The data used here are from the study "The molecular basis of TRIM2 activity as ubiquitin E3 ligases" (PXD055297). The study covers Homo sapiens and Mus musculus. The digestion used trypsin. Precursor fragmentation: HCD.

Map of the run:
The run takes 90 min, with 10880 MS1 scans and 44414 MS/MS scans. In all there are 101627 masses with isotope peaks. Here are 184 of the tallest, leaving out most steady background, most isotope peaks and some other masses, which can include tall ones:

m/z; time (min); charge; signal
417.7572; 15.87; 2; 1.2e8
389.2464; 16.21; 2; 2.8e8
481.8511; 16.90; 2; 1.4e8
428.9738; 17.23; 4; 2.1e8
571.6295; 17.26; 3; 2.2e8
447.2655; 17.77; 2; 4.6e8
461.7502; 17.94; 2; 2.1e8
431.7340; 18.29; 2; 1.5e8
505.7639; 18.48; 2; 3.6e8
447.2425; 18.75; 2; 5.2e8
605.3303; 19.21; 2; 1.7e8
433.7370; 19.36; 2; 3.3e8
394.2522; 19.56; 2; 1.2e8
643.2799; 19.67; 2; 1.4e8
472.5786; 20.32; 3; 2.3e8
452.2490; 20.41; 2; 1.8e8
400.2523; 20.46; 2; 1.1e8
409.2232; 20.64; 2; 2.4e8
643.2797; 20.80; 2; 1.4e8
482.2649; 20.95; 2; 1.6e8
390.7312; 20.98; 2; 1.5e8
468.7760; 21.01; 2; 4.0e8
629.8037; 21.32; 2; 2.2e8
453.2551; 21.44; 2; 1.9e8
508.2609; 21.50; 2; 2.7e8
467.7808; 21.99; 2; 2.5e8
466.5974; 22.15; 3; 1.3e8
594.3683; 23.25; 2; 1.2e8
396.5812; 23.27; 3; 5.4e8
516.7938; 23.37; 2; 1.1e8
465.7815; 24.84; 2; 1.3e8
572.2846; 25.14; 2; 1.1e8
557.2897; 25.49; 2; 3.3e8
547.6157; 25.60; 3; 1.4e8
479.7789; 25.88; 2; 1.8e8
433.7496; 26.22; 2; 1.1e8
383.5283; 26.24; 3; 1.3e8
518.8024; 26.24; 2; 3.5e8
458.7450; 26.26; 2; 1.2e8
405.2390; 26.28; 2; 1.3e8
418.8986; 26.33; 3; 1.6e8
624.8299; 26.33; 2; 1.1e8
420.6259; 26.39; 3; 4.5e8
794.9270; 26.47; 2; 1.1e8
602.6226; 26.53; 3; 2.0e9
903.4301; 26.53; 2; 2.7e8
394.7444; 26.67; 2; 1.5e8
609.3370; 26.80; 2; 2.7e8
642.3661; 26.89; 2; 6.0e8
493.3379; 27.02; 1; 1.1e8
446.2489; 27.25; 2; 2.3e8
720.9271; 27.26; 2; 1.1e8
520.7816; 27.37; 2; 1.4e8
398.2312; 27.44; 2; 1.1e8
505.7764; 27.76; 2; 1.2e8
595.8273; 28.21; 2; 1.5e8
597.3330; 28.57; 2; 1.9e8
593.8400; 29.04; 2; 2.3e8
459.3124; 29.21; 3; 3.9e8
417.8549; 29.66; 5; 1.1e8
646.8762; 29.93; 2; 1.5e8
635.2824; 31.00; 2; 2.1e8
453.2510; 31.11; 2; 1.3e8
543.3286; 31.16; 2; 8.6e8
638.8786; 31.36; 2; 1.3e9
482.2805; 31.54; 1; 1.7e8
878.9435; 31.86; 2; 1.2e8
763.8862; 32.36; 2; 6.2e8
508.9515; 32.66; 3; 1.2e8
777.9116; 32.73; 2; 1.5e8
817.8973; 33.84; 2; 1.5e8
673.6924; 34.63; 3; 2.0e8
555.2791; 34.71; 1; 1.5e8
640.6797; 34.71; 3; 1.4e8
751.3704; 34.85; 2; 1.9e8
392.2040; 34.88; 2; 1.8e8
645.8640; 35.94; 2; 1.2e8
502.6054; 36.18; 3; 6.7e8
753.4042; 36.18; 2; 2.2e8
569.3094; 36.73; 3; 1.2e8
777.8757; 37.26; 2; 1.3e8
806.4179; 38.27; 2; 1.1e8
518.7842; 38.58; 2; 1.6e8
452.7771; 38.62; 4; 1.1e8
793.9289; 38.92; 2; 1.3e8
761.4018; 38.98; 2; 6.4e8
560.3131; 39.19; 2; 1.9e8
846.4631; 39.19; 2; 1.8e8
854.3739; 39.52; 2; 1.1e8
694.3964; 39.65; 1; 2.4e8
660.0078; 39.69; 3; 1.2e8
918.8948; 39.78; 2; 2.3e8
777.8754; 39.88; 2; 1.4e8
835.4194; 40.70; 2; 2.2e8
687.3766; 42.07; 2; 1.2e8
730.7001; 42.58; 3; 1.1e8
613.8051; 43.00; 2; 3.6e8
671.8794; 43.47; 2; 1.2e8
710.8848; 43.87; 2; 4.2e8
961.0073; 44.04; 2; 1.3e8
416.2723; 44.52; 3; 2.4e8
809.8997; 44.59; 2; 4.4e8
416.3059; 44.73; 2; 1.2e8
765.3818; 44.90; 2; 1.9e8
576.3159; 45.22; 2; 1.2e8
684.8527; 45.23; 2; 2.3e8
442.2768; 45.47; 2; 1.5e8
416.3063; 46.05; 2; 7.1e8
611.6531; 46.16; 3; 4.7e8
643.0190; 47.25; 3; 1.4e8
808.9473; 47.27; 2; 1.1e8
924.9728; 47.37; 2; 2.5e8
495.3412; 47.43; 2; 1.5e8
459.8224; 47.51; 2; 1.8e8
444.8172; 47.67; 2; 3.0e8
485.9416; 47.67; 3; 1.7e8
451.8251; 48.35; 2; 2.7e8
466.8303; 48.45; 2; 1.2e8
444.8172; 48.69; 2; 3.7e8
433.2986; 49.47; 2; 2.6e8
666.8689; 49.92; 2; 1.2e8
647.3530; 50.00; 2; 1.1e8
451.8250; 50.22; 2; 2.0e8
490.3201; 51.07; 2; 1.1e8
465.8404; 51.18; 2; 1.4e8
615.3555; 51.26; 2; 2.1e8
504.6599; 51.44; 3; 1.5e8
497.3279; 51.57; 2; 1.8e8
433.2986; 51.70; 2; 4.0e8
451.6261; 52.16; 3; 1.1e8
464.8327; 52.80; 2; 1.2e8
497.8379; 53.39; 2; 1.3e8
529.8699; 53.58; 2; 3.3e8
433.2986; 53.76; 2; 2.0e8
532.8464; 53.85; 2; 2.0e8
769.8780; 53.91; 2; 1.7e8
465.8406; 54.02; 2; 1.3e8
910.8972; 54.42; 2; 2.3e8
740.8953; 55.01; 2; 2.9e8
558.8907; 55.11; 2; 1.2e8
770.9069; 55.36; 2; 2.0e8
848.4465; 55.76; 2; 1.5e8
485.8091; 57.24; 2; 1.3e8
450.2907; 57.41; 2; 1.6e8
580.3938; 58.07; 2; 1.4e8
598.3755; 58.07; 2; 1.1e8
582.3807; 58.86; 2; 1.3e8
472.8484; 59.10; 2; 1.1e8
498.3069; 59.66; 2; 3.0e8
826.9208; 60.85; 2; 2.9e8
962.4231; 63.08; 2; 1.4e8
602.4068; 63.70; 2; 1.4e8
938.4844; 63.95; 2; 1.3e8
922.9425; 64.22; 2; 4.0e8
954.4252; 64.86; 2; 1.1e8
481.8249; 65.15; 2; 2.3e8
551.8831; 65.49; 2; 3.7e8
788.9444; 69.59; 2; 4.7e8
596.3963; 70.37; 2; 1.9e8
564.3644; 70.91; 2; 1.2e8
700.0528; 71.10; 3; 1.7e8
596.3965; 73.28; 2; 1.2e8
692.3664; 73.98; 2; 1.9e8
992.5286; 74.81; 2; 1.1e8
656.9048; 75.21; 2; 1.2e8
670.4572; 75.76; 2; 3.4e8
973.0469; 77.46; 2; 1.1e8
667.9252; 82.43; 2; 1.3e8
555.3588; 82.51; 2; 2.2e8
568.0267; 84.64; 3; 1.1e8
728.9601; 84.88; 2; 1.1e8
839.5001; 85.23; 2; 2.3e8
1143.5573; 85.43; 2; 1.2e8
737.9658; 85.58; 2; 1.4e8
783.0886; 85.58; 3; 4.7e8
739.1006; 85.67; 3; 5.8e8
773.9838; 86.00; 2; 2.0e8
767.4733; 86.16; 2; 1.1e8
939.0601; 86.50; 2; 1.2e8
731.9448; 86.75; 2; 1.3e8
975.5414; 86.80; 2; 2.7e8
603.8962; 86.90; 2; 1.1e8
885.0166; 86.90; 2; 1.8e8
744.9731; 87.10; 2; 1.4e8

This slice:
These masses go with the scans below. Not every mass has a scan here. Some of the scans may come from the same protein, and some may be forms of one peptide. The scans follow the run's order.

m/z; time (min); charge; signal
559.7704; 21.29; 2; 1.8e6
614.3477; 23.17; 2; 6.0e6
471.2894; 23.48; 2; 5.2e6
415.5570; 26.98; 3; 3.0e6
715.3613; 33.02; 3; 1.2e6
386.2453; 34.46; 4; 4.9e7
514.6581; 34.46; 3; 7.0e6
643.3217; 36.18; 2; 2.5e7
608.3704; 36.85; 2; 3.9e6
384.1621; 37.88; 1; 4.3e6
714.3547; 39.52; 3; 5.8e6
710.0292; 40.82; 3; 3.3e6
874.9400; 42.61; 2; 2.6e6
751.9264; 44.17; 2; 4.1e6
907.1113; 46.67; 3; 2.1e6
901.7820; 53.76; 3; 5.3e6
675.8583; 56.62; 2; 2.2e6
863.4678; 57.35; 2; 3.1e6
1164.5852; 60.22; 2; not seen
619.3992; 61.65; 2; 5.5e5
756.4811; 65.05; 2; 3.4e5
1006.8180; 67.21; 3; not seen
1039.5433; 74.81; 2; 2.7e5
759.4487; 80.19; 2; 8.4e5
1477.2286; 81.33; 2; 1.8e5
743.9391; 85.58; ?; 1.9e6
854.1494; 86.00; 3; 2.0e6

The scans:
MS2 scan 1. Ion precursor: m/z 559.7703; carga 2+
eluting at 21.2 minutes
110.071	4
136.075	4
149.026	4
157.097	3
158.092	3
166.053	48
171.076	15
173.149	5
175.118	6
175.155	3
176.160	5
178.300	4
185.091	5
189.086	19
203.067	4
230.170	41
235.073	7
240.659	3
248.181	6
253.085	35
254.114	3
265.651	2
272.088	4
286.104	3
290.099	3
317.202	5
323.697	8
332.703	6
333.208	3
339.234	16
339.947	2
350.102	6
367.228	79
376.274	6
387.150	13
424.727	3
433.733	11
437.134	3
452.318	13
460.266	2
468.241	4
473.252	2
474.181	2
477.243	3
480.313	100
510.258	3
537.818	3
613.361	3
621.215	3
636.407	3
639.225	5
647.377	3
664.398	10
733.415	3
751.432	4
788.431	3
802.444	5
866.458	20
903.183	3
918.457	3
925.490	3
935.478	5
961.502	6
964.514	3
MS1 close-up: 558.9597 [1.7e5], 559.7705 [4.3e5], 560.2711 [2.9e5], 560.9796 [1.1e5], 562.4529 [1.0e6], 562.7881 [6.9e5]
Proposed sequence: (+229.16)-HLPSSDSM(+15.99)
Posterior probability: 99%
Peaks accounted for:
166.053  y1
253.085  y2
639.225  y6
367.228  b1
480.313  b2
664.398  b4
332.703  b4^2+
751.432  b5
866.458  b6
433.733  b6^2+
477.243  b7^2+
189.086  y2-CH4SO
235.073  y2-H2O
350.102  y3-H2O
437.134  y4-H2O
621.215  y6-H2O
323.697  b4-H2O^2+
733.415  b5-H2O
424.727  b6-H2O^2+
935.478  b7-H2O
468.241  b7-H2O^2+
339.234  a1
452.318  a2
636.407  a4
157.097  PS-CO internal
185.091  PS internal
203.067  SD internal
272.088  SSD-H2O internal
290.099  SSD internal
387.150  PSSD internal
474.181  PSSDS internal
110.071  Imm-H
230.170  tag ion

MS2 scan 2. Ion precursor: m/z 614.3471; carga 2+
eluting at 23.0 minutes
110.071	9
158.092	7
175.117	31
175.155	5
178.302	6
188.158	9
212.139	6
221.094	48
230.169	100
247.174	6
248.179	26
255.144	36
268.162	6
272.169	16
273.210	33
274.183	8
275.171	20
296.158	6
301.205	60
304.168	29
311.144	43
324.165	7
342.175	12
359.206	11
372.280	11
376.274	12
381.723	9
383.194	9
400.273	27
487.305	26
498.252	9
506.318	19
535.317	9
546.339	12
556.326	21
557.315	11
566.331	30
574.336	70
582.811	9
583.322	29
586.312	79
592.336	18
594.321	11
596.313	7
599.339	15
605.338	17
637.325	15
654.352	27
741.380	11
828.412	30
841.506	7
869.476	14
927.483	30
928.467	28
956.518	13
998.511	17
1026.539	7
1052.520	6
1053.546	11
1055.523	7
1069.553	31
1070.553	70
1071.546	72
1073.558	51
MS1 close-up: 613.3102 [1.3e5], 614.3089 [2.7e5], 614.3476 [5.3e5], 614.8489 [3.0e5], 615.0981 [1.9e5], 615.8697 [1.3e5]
Proposed sequence: (+229.16)-AVSSPPTSPR
Posterior probability: 99%
Peaks accounted for:
175.117  y1
272.169  y2
359.206  y3
654.352  y6
741.380  y7
828.412  y8
927.483  y9
301.205  b1
400.273  b2
487.305  b3
574.336  b4
956.518  b8
158.092  y1-NH3
255.144  y2-NH3
342.175  y3-NH3
637.325  y6-NH3
556.326  b4-H2O
273.210  a1
372.280  a2
546.339  a4
605.338  precursor-H2O^2+
296.158  PPT internal
230.169  tag ion

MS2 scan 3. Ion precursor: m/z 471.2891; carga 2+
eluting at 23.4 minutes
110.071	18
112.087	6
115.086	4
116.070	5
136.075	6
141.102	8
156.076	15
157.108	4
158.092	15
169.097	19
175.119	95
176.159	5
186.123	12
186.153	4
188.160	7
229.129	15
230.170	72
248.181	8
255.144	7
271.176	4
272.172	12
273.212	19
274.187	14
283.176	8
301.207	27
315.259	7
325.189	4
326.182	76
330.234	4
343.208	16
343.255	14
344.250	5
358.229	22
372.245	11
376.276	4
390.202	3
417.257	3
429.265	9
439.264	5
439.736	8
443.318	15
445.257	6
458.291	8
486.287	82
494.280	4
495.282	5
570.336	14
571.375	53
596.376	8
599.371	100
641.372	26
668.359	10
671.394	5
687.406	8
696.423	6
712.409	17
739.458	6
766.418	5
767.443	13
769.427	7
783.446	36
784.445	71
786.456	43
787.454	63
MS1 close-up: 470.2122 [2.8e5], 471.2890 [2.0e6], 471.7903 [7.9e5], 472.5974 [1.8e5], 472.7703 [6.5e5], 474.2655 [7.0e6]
Proposed sequence: (+229.16)-AQGIPAR
Posterior probability: 95%
Peaks accounted for:
175.119  y1
343.208  y3
641.372  y6
301.207  b1
429.265  b2
486.287  b3
599.371  b4
696.423  b5
157.108  y1-H2O
158.092  y1-NH3
229.129  y2-NH3
326.182  y3-NH3
439.264  y4-NH3
273.212  a1
458.291  a3
571.375  a4
141.102  PA-CO internal
169.097  PA internal
112.087  Imm-R-NH3
230.170  tag ion

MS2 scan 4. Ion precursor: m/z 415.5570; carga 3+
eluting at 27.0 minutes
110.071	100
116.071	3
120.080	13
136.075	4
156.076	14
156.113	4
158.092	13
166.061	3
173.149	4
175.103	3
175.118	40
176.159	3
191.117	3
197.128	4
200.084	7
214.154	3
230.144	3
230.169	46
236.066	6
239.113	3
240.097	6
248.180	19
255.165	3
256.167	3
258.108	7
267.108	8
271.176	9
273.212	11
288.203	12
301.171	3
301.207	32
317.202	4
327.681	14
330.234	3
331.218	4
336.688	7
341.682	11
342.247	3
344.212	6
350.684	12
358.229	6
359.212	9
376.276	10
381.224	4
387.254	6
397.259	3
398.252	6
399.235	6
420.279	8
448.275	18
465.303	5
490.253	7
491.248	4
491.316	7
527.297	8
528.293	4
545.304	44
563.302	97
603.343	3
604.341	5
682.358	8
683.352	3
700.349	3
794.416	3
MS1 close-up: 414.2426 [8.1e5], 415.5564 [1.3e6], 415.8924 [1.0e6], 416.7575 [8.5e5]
Proposed sequence: (+229.16)-AFDHEQLR
Posterior probability: 50%
Lower-ranked matches: (+229.16)-AFDHEQIR, 50%
Leucine and isoleucine cannot be told apart here.
Peaks accounted for (first sequence):
175.118  y1
288.203  y2
545.304  y4
682.358  y5
341.682  y5^2+
301.207  b1
448.275  b2
563.302  b3
350.684  b4^2+
158.092  y1-NH3
271.176  y2-NH3
398.252  y3-H2O
399.235  y3-NH3
527.297  y4-H2O
273.212  a1
420.279  a2
239.113  HE-CO internal
240.097  EQ-H2O internal
258.108  EQ internal
267.108  HE internal
110.071  Imm-H
120.080  Imm-F
230.169  tag ion

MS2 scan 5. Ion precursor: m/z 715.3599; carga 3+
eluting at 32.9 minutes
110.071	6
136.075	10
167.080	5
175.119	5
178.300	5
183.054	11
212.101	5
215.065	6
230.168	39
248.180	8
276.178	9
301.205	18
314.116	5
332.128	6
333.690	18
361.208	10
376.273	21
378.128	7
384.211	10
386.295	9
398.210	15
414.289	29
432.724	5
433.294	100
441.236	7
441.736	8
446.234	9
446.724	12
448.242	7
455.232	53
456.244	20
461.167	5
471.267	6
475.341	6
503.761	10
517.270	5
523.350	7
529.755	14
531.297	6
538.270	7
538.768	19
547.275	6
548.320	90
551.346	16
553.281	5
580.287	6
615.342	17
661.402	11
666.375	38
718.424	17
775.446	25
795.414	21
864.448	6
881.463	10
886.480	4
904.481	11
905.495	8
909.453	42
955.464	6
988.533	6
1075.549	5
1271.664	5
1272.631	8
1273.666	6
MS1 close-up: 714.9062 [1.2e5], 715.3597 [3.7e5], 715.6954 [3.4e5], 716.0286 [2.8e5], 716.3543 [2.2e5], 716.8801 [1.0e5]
Proposed sequence: (+229.16)-AIHDENPSM(+15.99)EGGIN(+0.98)GK(+229.16)
Posterior probability: 99%
Peaks accounted for:
376.273  y1
433.294  y2
548.320  y3
661.402  y4
718.424  y5
775.446  y6
904.481  y7
301.205  b1
414.289  b2
551.346  b3
276.178  b3^2+
666.375  b4
333.690  b4^2+
795.414  b5
398.210  b5^2+
909.453  b6
455.232  b6^2+
503.761  b7^2+
547.275  b8^2+
531.297  y3-NH3
886.480  y7-H2O
446.724  b6-NH3^2+
538.270  b8-H2O^2+
386.295  a2
523.350  a3
881.463  a6
212.101  NP internal
461.167  PSM(+15.99)E internal
110.071  Imm-H
230.168  tag ion

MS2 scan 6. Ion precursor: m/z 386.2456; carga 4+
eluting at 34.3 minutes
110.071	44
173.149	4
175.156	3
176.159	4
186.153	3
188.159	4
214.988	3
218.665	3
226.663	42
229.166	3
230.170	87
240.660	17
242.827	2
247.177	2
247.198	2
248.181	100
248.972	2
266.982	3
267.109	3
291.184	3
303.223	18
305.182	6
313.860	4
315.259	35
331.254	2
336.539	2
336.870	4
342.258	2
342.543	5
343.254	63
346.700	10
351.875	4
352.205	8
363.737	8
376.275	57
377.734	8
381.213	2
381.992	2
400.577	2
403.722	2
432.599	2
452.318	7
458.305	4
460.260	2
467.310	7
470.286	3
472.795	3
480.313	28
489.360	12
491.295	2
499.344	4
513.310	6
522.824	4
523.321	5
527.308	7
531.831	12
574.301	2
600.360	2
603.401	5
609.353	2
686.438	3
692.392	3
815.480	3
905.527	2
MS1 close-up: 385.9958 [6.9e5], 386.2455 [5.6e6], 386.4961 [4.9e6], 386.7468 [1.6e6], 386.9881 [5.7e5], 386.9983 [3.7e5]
Proposed sequence: (+229.16)-LHEAEK(+229.16)K(+229.16)
Posterior probability: 85%
Peaks accounted for:
376.275  y1
467.310  y4^2+
531.831  y5^2+
600.360  y6^2+
400.577  y6^3+
343.254  b1
480.313  b2
240.660  b2^2+
609.353  b3
305.182  b3^2+
458.305  y4-H2O^2+
522.824  y5-H2O^2+
523.321  y5-NH3^2+
315.259  a1
452.318  a2
381.992  precursor-NH3^4+
267.109  HE internal
110.071  Imm-H
230.170  tag ion

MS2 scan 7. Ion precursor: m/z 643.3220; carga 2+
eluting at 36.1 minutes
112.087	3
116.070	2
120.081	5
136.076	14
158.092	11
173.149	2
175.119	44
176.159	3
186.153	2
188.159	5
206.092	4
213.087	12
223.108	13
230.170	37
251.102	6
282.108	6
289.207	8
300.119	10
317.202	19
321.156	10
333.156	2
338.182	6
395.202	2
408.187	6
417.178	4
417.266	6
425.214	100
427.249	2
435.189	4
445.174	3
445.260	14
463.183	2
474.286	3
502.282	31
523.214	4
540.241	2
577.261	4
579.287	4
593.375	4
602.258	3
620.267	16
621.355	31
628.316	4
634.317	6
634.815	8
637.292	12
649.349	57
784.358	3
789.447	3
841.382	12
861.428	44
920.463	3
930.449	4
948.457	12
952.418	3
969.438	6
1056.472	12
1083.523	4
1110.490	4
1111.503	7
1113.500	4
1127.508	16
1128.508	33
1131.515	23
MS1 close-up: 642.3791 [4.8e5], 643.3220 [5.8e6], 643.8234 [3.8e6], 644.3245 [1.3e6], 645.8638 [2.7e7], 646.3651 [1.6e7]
Proposed sequence: (+229.16)-SQGFPDSYR
Posterior probability: 99%
Peaks accounted for:
175.119  y1
338.182  y2
425.214  y3
540.241  y4
637.292  y5
784.358  y6
841.382  y7
969.438  y8
317.202  b1
445.260  b2
502.282  b3
649.349  b4
861.428  b6
948.457  b7
158.092  y1-NH3
321.156  y2-NH3
408.187  y3-NH3
523.214  y4-NH3
620.267  y5-NH3
952.418  y8-NH3
427.249  b2-H2O
930.449  b7-H2O
289.207  a1
417.266  a2
474.286  a3
621.355  a4
920.463  a7
634.317  precursor-H2O^2+
213.087  PD internal
223.108  SY-CO internal
251.102  SY internal
282.108  PDS-H2O internal
300.119  PDS internal
333.156  QGF internal
417.178  GFPD internal
463.183  PDSY internal
112.087  Imm-R-NH3
120.081  Imm-F
136.076  Imm-Y
230.170  tag ion
634.815  precursor-H2O^2+ M+1

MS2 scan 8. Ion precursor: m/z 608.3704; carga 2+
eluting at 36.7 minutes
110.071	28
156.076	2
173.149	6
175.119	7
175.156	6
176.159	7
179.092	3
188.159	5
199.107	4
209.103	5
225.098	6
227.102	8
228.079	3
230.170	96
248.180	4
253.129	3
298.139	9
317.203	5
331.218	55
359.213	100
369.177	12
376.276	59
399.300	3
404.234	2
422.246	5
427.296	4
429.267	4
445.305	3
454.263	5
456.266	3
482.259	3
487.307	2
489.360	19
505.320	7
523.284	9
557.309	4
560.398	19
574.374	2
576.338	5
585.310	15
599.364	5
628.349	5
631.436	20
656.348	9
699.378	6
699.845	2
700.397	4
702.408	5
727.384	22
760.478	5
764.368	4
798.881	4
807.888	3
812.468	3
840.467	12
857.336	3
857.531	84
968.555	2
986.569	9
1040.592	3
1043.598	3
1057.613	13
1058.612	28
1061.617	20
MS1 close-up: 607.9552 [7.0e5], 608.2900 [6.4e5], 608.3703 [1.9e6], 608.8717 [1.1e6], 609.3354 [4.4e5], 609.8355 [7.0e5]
Proposed sequence: (+229.16)-EPEAAIK(+229.16)
Posterior probability: 99%
Peaks accounted for:
376.276  y1
489.360  y2
560.398  y3
631.436  y4
760.478  y5
857.531  y6
429.267  y6^2+
359.213  b1
456.266  b2
585.310  b3
656.348  b4
727.384  b5
840.467  b6
331.218  a1
557.309  a3
628.349  a4
812.468  a6
599.364  precursor-H2O^2+
199.107  PE-CO internal
227.102  PE internal
298.139  PEA internal
369.177  PEAA internal
482.259  PEAAI internal
230.170  tag ion

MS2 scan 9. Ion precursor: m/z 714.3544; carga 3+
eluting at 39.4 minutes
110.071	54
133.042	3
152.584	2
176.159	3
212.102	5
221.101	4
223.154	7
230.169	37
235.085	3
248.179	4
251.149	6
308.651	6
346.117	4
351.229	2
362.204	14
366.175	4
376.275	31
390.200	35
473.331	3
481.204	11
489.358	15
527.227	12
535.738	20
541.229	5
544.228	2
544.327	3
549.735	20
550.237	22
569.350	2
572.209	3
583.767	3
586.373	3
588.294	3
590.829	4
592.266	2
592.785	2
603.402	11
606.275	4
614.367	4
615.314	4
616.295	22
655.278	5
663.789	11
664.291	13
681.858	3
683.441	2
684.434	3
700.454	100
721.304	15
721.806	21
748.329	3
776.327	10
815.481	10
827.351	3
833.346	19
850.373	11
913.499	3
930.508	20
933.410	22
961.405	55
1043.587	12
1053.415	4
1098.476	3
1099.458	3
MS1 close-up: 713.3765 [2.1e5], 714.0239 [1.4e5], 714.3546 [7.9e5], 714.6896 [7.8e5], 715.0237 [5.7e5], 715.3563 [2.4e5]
Proposed sequence: (+229.16)-C(+57.02)PEC(+57.02)GQHLDDPNLK(+229.16)
Posterior probability: 99%
Peaks accounted for:
376.275  y1
489.358  y2
603.402  y3
700.454  y4
815.481  y5
930.508  y6
1043.587  y7
590.829  y8^2+
390.200  b1
616.295  b3
776.327  b4
833.346  b5
961.405  b6
549.735  b7^2+
606.275  b8^2+
663.789  b9^2+
721.304  b10^2+
586.373  y3-NH3
655.278  b9-NH3^2+
362.204  a1
748.329  a4
933.410  a6
212.102  PN internal
223.154  HL-CO internal
251.149  HL internal
346.117  C(+57.02)GQ internal
366.175  HLD internal
481.204  HLDD internal
572.209  PEC(+57.02)GQ internal
110.071  Imm-H
133.042  Imm-C(cam)
230.169  tag ion
550.237  b7^2+ M+1
664.291  b9^2+ M+1
721.806  b10^2+ M+1

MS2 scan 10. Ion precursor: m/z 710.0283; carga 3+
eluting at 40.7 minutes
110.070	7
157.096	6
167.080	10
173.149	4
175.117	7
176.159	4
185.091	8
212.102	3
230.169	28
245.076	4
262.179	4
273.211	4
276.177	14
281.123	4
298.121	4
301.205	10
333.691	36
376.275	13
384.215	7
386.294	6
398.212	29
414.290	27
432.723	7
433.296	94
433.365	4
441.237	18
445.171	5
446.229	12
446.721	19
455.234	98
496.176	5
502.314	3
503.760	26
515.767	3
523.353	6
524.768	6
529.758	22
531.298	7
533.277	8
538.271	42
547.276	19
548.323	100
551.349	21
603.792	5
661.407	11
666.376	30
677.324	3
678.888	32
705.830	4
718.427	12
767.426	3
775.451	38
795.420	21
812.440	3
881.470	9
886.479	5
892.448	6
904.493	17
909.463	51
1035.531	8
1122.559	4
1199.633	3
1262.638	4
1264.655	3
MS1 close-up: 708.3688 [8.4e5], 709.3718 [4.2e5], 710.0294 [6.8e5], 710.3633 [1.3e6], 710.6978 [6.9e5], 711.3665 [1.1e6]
Relative to scan 5, this peptide measures about 15.99 Da lighter. The peaks in common include scan 5's b8^2+, y1, y2, y3, y4, y5, y6 and y7.
Proposed sequence: (+229.16)-AIHDENPSMEGGIN(+0.98)GK(+229.16)
Posterior probability: 99%
Peaks accounted for:
376.275  y1
433.296  y2
548.323  y3
661.407  y4
718.427  y5
775.451  y6
904.493  y7
1035.531  y8
1122.559  y9
301.205  b1
414.290  b2
551.349  b3
276.177  b3^2+
666.376  b4
333.691  b4^2+
795.420  b5
398.212  b5^2+
909.463  b6
455.234  b6^2+
503.760  b7^2+
547.276  b8^2+
677.324  b10^2+
705.830  b11^2+
531.298  y3-NH3
886.479  y7-H2O
446.229  b6-H2O^2+
446.721  b6-NH3^2+
538.271  b8-H2O^2+
603.792  b9-H2O^2+
273.211  a1
386.294  a2
523.353  a3
767.426  a5
881.470  a6
157.096  PS-CO internal
167.080  PS-H2O internal
185.091  PS internal
212.102  NP internal
245.076  DE internal
445.171  PSME internal
496.176  HDEN internal
110.070  Imm-H
230.169  tag ion

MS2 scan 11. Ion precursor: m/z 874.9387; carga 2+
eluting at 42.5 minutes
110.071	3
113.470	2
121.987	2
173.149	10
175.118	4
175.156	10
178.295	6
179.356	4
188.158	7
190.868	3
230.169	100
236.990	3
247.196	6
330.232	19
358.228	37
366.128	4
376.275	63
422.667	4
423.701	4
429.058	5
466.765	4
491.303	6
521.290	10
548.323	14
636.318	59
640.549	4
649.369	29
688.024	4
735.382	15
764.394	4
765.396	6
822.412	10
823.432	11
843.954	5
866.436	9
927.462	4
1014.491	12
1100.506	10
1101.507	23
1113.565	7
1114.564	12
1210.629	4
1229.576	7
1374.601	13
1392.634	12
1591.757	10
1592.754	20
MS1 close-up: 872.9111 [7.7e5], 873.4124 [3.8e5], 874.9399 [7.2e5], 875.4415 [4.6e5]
Proposed sequence: (+229.16)-QYDVSYDTGDK(+229.16)
Posterior probability: 99%
Peaks accounted for:
376.275  y1
491.303  y2
548.323  y3
649.369  y4
764.394  y5
927.462  y6
1014.491  y7
1113.565  y8
358.228  b1
521.290  b2
636.318  b3
735.382  b4
822.412  b5
1100.506  b7
330.232  a1
866.436  precursor-NH3^2+
366.128  SYD internal
230.169  tag ion

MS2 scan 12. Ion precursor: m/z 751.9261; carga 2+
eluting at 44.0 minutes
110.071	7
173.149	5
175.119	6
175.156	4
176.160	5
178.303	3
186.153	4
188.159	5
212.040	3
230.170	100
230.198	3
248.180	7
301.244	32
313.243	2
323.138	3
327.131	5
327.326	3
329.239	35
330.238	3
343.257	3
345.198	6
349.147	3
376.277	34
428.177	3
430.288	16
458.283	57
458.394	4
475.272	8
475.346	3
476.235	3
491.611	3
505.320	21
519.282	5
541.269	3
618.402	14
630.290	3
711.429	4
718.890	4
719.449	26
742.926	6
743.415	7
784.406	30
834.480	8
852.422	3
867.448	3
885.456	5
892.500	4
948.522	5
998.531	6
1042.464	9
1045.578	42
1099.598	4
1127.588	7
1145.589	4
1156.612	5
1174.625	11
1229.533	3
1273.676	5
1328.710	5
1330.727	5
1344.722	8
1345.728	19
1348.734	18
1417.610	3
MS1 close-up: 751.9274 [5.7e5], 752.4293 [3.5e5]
Proposed sequence: (+229.16)-VEPNDTLEK(+229.16)
Posterior probability: 99%
Peaks accounted for:
376.277  y1
505.320  y2
618.402  y3
719.449  y4
834.480  y5
948.522  y6
1045.578  y7
1174.625  y8
329.239  b1
458.283  b2
784.406  b5
885.456  b6
998.531  b7
1127.588  b8
1156.612  y8-H2O
867.448  b6-H2O
301.244  a1
430.288  a2
742.926  precursor-H2O^2+
743.415  precursor-NH3^2+
327.131  PND internal
428.177  PNDT internal
230.170  tag ion

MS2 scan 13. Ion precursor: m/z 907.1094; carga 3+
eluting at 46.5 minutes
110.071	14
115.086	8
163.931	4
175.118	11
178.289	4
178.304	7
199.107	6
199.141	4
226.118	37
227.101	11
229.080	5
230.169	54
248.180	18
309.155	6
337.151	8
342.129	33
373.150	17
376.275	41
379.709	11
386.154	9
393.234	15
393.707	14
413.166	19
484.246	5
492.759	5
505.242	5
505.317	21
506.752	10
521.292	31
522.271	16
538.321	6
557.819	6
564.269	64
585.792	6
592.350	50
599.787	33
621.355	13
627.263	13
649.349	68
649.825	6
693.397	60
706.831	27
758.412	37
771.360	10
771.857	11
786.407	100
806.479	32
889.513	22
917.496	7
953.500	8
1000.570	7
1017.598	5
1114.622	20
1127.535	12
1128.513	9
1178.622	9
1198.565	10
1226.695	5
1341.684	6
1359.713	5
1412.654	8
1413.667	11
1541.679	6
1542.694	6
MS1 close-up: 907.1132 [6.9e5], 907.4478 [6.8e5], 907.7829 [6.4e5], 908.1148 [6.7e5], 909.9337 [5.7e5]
Proposed sequence: (+229.16)-YQQHPEDAVDEPQM(+15.99)LTSEK(+229.16)
Posterior probability: 99%
Peaks accounted for:
376.275  y1
505.317  y2
592.350  y3
693.397  y4
806.479  y5
1178.622  y8
393.234  b1
521.292  b2
649.349  b3
786.407  b4
393.707  b4^2+
506.752  b6^2+
1127.535  b7
564.269  b7^2+
1198.565  b8
599.787  b8^2+
1412.654  b10
706.831  b10^2+
771.360  b11^2+
889.513  y6-CH4SO
1114.622  y8-CH4SO
621.355  a3
758.412  a4
199.107  PE-CO internal
226.118  PQ internal
227.101  PE internal
342.129  PED internal
373.150  PQM(+15.99) internal
413.166  PEDA internal
627.263  PEDAVD internal
110.071  Imm-H
230.169  tag ion
771.857  b11^2+ M+1
1413.667  b10 M+1

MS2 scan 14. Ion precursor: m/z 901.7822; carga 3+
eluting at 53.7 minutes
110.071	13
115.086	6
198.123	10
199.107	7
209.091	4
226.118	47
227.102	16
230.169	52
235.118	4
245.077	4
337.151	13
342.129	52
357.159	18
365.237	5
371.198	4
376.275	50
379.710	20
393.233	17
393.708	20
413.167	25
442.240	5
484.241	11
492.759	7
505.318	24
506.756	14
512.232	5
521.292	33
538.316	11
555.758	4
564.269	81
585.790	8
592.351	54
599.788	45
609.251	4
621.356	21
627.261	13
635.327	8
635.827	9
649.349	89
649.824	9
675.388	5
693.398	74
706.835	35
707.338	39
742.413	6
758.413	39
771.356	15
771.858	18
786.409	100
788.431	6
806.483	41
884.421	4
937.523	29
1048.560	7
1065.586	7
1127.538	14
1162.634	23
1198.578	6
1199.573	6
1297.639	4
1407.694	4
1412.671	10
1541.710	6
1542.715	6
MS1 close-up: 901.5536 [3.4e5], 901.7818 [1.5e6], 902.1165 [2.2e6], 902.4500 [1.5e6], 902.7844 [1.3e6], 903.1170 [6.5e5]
Against scan 13, the neutral mass is about 15.98 Da lighter. Recurring here: scan 13's b10, b10^2+, b11^2+, y1, y2, y3, y4 and y5. Shifted by that mass: that scan's y8 to 1162.634.
Proposed sequence: (+229.16)-YQQHPEDAVDEPQMLTSEK(+229.16)
Posterior probability: 99%
Peaks accounted for:
376.275  y1
505.318  y2
592.351  y3
693.398  y4
806.483  y5
937.523  y6
1065.586  y7
1162.634  y8
393.233  b1
521.292  b2
649.349  b3
786.409  b4
393.708  b4^2+
442.240  b5^2+
506.756  b6^2+
1127.538  b7
564.269  b7^2+
1198.578  b8
599.788  b8^2+
1297.639  b9
1412.671  b10
706.835  b10^2+
1541.710  b11
771.356  b11^2+
675.388  y4-H2O
1048.560  y7-NH3
555.758  b7-NH3^2+
365.237  a1
621.356  a3
758.413  a4
198.123  PQ-CO internal
199.107  PE-CO internal
209.091  PE-H2O internal
226.118  PQ internal
227.102  PE internal
235.118  HP internal
245.077  ED internal
342.129  PED internal
357.159  PQM internal
413.167  PEDA internal
512.232  PEDAV internal
627.261  PEDAVD internal
110.071  Imm-H
230.169  tag ion
707.338  b10^2+ M+1
771.858  b11^2+ M+1
1199.573  b8 M+1
1542.715  b11 M+1

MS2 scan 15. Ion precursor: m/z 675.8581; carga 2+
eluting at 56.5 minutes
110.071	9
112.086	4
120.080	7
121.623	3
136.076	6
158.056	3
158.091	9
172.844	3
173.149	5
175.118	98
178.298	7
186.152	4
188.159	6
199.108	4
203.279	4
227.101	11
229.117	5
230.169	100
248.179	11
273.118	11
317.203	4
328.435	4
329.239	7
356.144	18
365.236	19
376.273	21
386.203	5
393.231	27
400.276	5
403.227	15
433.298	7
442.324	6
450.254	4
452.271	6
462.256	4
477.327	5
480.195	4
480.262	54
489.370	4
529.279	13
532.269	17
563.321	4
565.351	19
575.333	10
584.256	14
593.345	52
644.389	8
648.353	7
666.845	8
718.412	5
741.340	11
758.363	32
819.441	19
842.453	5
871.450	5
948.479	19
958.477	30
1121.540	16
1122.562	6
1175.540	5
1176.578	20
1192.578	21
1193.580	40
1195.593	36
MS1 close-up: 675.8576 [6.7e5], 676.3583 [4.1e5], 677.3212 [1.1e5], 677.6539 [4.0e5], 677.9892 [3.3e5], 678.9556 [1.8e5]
Proposed sequence: (+229.16)-YSIPEELDR
Posterior probability: 99%
Peaks accounted for:
175.118  y1
403.227  y3
532.269  y4
758.363  y6
871.450  y7
958.477  y8
393.231  b1
480.262  b2
593.345  b3
819.441  b5
948.479  b6
158.091  y1-NH3
273.118  y2-NH3
386.203  y3-NH3
741.340  y6-NH3
462.256  b2-H2O
575.333  b3-H2O
365.236  a1
452.271  a2
565.351  a3
666.845  precursor-H2O^2+
199.108  PE-CO internal
227.101  PE internal
229.117  LD internal
356.144  PEE internal
584.256  PEELD internal
112.086  Imm-R-NH3
136.076  Imm-Y
230.169  tag ion

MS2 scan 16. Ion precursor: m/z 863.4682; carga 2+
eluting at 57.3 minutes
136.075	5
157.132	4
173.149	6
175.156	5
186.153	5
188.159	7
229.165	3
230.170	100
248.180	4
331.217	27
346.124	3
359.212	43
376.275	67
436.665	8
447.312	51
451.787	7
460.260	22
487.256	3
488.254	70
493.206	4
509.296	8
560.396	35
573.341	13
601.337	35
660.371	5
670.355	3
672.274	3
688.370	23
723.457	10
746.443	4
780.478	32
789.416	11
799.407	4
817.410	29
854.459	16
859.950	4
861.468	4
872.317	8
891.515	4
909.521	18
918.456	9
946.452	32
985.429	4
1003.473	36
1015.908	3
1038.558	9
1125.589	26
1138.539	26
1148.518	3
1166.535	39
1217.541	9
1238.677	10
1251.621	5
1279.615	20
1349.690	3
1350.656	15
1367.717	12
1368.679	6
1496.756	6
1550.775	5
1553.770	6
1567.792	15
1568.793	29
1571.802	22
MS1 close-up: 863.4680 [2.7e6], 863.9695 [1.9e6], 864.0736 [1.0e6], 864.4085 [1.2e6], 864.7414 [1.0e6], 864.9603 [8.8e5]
Proposed sequence: (+229.16)-EELSEEGYLAK(+229.16)
Posterior probability: 99%
Peaks accounted for:
376.275  y1
447.312  y2
560.396  y3
723.457  y4
780.478  y5
909.521  y6
1038.558  y7
1125.589  y8
1238.677  y9
1367.717  y10
359.212  b1
488.254  b2
601.337  b3
688.370  b4
817.410  b5
946.452  b6
1003.473  b7
1166.535  b8
1279.615  b9
1350.656  b10
891.515  y6-H2O
670.355  b4-H2O
799.407  b5-H2O
1148.518  b8-H2O
331.217  a1
460.260  a2
573.341  a3
660.371  a4
789.416  a5
918.456  a6
1138.539  a8
1251.621  a9
854.459  precursor-H2O^2+
346.124  SEE internal
136.075  Imm-Y
230.170  tag ion

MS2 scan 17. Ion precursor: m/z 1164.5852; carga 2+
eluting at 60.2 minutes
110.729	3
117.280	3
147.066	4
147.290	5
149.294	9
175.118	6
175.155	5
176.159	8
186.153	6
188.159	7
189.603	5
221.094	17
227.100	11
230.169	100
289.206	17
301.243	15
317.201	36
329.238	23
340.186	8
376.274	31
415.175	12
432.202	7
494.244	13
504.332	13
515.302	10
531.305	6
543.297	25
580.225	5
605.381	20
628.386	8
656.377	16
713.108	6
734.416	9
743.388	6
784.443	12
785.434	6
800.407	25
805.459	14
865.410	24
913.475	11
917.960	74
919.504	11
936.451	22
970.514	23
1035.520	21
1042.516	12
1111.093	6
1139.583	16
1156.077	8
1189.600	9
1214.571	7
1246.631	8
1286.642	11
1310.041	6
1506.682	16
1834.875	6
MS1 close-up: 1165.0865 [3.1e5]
Proposed sequence: (+229.16)-SPELQEEFGYNAETQK(+229.16)
Posterior probability: 99%
Peaks accounted for:
376.274  y1
504.332  y2
605.381  y3
734.416  y4
805.459  y5
919.504  y6
1139.583  y8
1286.642  y9
317.201  b1
543.297  b3
656.377  b4
784.443  b5
913.475  b6
1042.516  b7
1189.600  b8
1246.631  b9
1506.682  b11-NH3
289.206  a1
515.302  a3
628.386  a4
1156.077  precursor-NH3^2+
340.186  PEL internal
230.169  tag ion

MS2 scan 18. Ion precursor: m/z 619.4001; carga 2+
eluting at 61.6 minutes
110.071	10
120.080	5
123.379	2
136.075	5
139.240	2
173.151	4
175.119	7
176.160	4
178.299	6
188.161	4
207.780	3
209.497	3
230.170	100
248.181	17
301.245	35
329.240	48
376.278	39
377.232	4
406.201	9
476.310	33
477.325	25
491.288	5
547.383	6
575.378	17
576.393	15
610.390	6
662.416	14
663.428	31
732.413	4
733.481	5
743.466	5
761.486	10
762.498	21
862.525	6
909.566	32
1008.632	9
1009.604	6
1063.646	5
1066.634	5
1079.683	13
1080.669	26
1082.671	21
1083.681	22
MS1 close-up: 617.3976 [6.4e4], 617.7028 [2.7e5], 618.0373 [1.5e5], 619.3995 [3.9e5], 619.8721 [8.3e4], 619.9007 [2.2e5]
Proposed sequence: (+229.16)-VFVSVTK(+229.16)
Posterior probability: 99%
Peaks accounted for:
376.278  y1
477.325  y2
576.393  y3
663.428  y4
762.498  y5
909.566  y6
329.240  b1
476.310  b2
575.378  b3
662.416  b4
761.486  b5
862.525  b6
743.466  b5-H2O
301.245  a1
547.383  a3
733.481  a5
610.390  precursor-H2O^2+
120.080  Imm-F
230.170  tag ion

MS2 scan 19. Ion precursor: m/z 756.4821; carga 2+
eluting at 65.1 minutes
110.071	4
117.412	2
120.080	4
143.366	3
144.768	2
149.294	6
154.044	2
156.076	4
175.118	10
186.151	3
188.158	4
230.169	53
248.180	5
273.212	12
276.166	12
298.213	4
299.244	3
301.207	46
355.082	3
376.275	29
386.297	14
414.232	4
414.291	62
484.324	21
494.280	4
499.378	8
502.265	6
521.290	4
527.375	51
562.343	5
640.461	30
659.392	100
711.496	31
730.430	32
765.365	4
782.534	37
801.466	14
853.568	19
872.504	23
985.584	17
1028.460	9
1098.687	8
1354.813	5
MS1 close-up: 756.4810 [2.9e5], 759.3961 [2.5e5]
Proposed sequence: (+229.16)-AIILAAAPGEK(+229.16)
Posterior probability: 99%
Peaks accounted for:
376.275  y1
562.343  y3
659.392  y4
730.430  y5
801.466  y6
872.504  y7
985.584  y8
301.207  b1
414.291  b2
527.375  b3
640.461  b4
711.496  b5
782.534  b6
853.568  b7
273.212  a1
386.297  a2
499.378  a3
298.213  ILA internal
230.169  tag ion

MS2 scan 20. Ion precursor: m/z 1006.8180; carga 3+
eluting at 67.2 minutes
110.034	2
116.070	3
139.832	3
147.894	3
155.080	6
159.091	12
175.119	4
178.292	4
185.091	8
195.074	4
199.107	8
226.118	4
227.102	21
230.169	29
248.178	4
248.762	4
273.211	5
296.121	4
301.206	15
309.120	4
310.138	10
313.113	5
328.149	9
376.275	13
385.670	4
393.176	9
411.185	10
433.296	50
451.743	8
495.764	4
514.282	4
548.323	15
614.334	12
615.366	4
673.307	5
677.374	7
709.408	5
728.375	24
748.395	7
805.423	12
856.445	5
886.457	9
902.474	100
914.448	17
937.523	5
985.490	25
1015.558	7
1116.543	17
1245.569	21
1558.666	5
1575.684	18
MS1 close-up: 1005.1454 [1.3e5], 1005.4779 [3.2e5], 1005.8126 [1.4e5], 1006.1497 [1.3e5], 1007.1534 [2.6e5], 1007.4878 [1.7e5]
Proposed sequence: (+229.16)-APSENWAMEGGTDPETTLPGAEDGK(+229.16)
Posterior probability: 99%
Peaks accounted for:
376.275  y1
433.296  y2
548.323  y3
677.374  y4
748.395  y5
805.423  y6
902.474  y7
451.743  y7^2+
1015.558  y8
301.206  b1
614.334  b4
728.375  b5
914.448  b6
985.490  b7
1116.543  b8
1245.569  b9
1575.684  b13
1558.666  b13-NH3
273.211  a1
886.457  a6
155.080  PG internal
185.091  PS internal
199.107  PE-CO internal
226.118  PGA internal
227.102  PE internal
310.138  PET-H2O internal
328.149  PET internal
159.091  Imm-W
230.169  tag ion

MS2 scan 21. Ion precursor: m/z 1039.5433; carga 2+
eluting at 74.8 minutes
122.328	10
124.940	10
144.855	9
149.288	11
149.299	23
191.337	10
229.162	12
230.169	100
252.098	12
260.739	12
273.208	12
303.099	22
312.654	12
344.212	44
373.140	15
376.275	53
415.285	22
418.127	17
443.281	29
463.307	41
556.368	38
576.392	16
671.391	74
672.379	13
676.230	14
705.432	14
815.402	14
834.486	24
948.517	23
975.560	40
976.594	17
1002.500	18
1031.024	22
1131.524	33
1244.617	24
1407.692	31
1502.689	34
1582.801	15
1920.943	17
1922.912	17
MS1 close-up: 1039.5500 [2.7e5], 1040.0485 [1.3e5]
Proposed sequence: (+229.16)-NVLDSEDEIEELSK(+229.16)
Posterior probability: 99%
Peaks accounted for:
376.275  y1
463.307  y2
576.392  y3
705.432  y4
834.486  y5
1407.692  y10
344.212  b1
443.281  b2
556.368  b3
671.391  b4
1002.500  b7
1131.524  b8
1244.617  b9
1502.689  b11
415.285  a2
1031.024  precursor-NH3^2+
230.169  tag ion

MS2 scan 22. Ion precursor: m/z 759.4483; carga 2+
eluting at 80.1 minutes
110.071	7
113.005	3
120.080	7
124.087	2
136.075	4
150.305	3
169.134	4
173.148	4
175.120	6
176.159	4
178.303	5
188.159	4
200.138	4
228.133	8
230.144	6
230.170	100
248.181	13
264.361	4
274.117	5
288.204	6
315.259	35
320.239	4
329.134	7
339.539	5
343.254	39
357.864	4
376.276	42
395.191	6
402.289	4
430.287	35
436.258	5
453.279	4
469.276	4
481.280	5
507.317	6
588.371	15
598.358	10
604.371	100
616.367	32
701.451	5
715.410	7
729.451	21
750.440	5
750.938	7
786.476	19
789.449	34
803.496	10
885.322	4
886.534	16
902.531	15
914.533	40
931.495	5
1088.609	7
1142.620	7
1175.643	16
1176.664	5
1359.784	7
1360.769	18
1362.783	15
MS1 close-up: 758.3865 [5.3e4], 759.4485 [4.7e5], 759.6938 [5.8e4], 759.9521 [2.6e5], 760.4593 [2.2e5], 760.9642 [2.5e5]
Proposed sequence: (+229.16)-ISWLGQPMK(+229.16)
Posterior probability: 99%
Peaks accounted for:
376.276  y1
507.317  y2
604.371  y3
789.449  y5
902.531  y6
1088.609  y7
1175.643  y8
343.254  b1
430.287  b2
616.367  b3
729.451  b4
786.476  b5
914.533  b6
1142.620  b8
715.410  y4-NH3
598.358  b3-H2O
315.259  a1
402.289  a2
588.371  a3
701.451  a4
886.534  a6
750.440  precursor-H2O^2+
750.938  precursor-NH3^2+
274.117  SW internal
230.170  tag ion

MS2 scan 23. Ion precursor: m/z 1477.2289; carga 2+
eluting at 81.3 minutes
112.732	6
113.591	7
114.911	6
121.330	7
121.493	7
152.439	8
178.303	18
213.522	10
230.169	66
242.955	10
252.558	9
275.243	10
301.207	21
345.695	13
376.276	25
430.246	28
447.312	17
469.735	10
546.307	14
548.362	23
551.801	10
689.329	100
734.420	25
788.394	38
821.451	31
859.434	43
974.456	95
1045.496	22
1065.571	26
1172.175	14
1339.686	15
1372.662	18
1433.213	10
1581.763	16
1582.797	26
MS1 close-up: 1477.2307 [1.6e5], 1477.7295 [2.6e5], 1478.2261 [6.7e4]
Proposed sequence: (+229.16)-AEGSDVAN(+0.98)AVLDGADC(+57.02)IMLSGETAK(+229.16)
Posterior probability: 99%
Peaks accounted for:
376.276  y1
447.312  y2
548.362  y3
734.420  y5
821.451  y6
1065.571  y8
1581.763  y13
301.207  b1
430.246  b2
689.329  b5
788.394  b6
859.434  b7
974.456  b8
1045.496  b9
1372.662  b12
230.169  tag ion

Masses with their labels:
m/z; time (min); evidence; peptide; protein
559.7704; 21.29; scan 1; (+229.16)-HLPSSDSM(+15.99); Srp72
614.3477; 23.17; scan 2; (+229.16)-AVSSPPTSPR; Srp72
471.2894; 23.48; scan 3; (+229.16)-AQGIPAR; Cfdp1
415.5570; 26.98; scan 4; (+229.16)-AFDHEQLR (I or L uncertain); Protocadherin gamma B2-alpha C (Q8K486) (or a close relative)
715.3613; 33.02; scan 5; (+229.16)-AIHDENPSM(+15.99)EGGIN(+0.98)GK(+229.16); Dnmt1
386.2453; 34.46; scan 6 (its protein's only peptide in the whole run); (+229.16)-LHEAEK(+229.16)K(+229.16); CENPF (rests on one peptide)
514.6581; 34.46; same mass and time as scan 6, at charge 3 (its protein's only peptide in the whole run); (+229.16)-LHEAEK(+229.16)K(+229.16); CENPF (rests on one peptide)
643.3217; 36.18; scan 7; (+229.16)-SQGFPDSYR; Dnmt1
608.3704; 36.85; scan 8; (+229.16)-EPEAAIK(+229.16); Dnmt1
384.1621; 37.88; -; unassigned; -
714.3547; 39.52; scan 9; (+229.16)-C(+57.02)PEC(+57.02)GQHLDDPNLK(+229.16); Dnmt1
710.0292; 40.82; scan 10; (+229.16)-AIHDENPSMEGGIN(+0.98)GK(+229.16); Dnmt1
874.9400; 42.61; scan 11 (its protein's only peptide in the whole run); (+229.16)-QYDVSYDTGDK(+229.16); Gad1 (rests on one peptide)
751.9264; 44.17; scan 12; (+229.16)-VEPNDTLEK(+229.16); Cers5
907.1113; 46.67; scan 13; (+229.16)-YQQHPEDAVDEPQM(+15.99)LTSEK(+229.16); Dnmt1
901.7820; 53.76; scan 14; (+229.16)-YQQHPEDAVDEPQMLTSEK(+229.16); Dnmt1
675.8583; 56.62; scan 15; (+229.16)-YSIPEELDR; a variant or close relative of Protocadherin gamma B2-alpha C (Q8K486)
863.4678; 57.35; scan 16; (+229.16)-EELSEEGYLAK(+229.16); Dnmt1
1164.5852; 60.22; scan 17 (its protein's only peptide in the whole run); (+229.16)-SPELQEEFGYNAETQK(+229.16); Arfip2 (rests on one peptide)
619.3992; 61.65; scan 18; (+229.16)-VFVSVTK(+229.16); Cers5
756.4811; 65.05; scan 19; (+229.16)-AIILAAAPGEK(+229.16); Dnmt1
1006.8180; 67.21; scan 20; (+229.16)-APSENWAMEGGTDPETTLPGAEDGK(+229.16); Dnmt1
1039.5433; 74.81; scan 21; (+229.16)-NVLDSEDEIEELSK(+229.16); Chid1
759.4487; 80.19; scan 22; (+229.16)-ISWLGQPMK(+229.16); Dnmt1
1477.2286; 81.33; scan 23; (+229.16)-AEGSDVAN(+0.98)AVLDGADC(+57.02)IMLSGETAK(+229.16); Pkm
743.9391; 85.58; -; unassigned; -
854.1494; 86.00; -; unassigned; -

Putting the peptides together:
- Scans 1 and 2: 2 peptides of Signal recognition particle subunit SRP72 (Srp72, F8VQC1). These scans cover residues 505-512 and 618-627 of its 671 residues.
- Scans 4 and 15: 2 peptides of Protocadherin gamma B2-alpha C (Q8K486) or of its close relatives.
- Scans 5, 7, 8, 9, 10, 13, 14, 16, 19, 20 and 22: 9 peptides of DNA (cytosine-5)-methyltransferase 1 (Dnmt1, P13864). These scans cover residues 71-81, 359-391, 447-462, 734-742, 841-865, 1132-1138, 1316-1326 and 1558-1566 of its 1620 residues.
- Scans 12 and 18: 2 peptides of Ceramide synthase 5 (Cers5, Q9D6K9). These scans cover residues 86-101 of its 414 residues.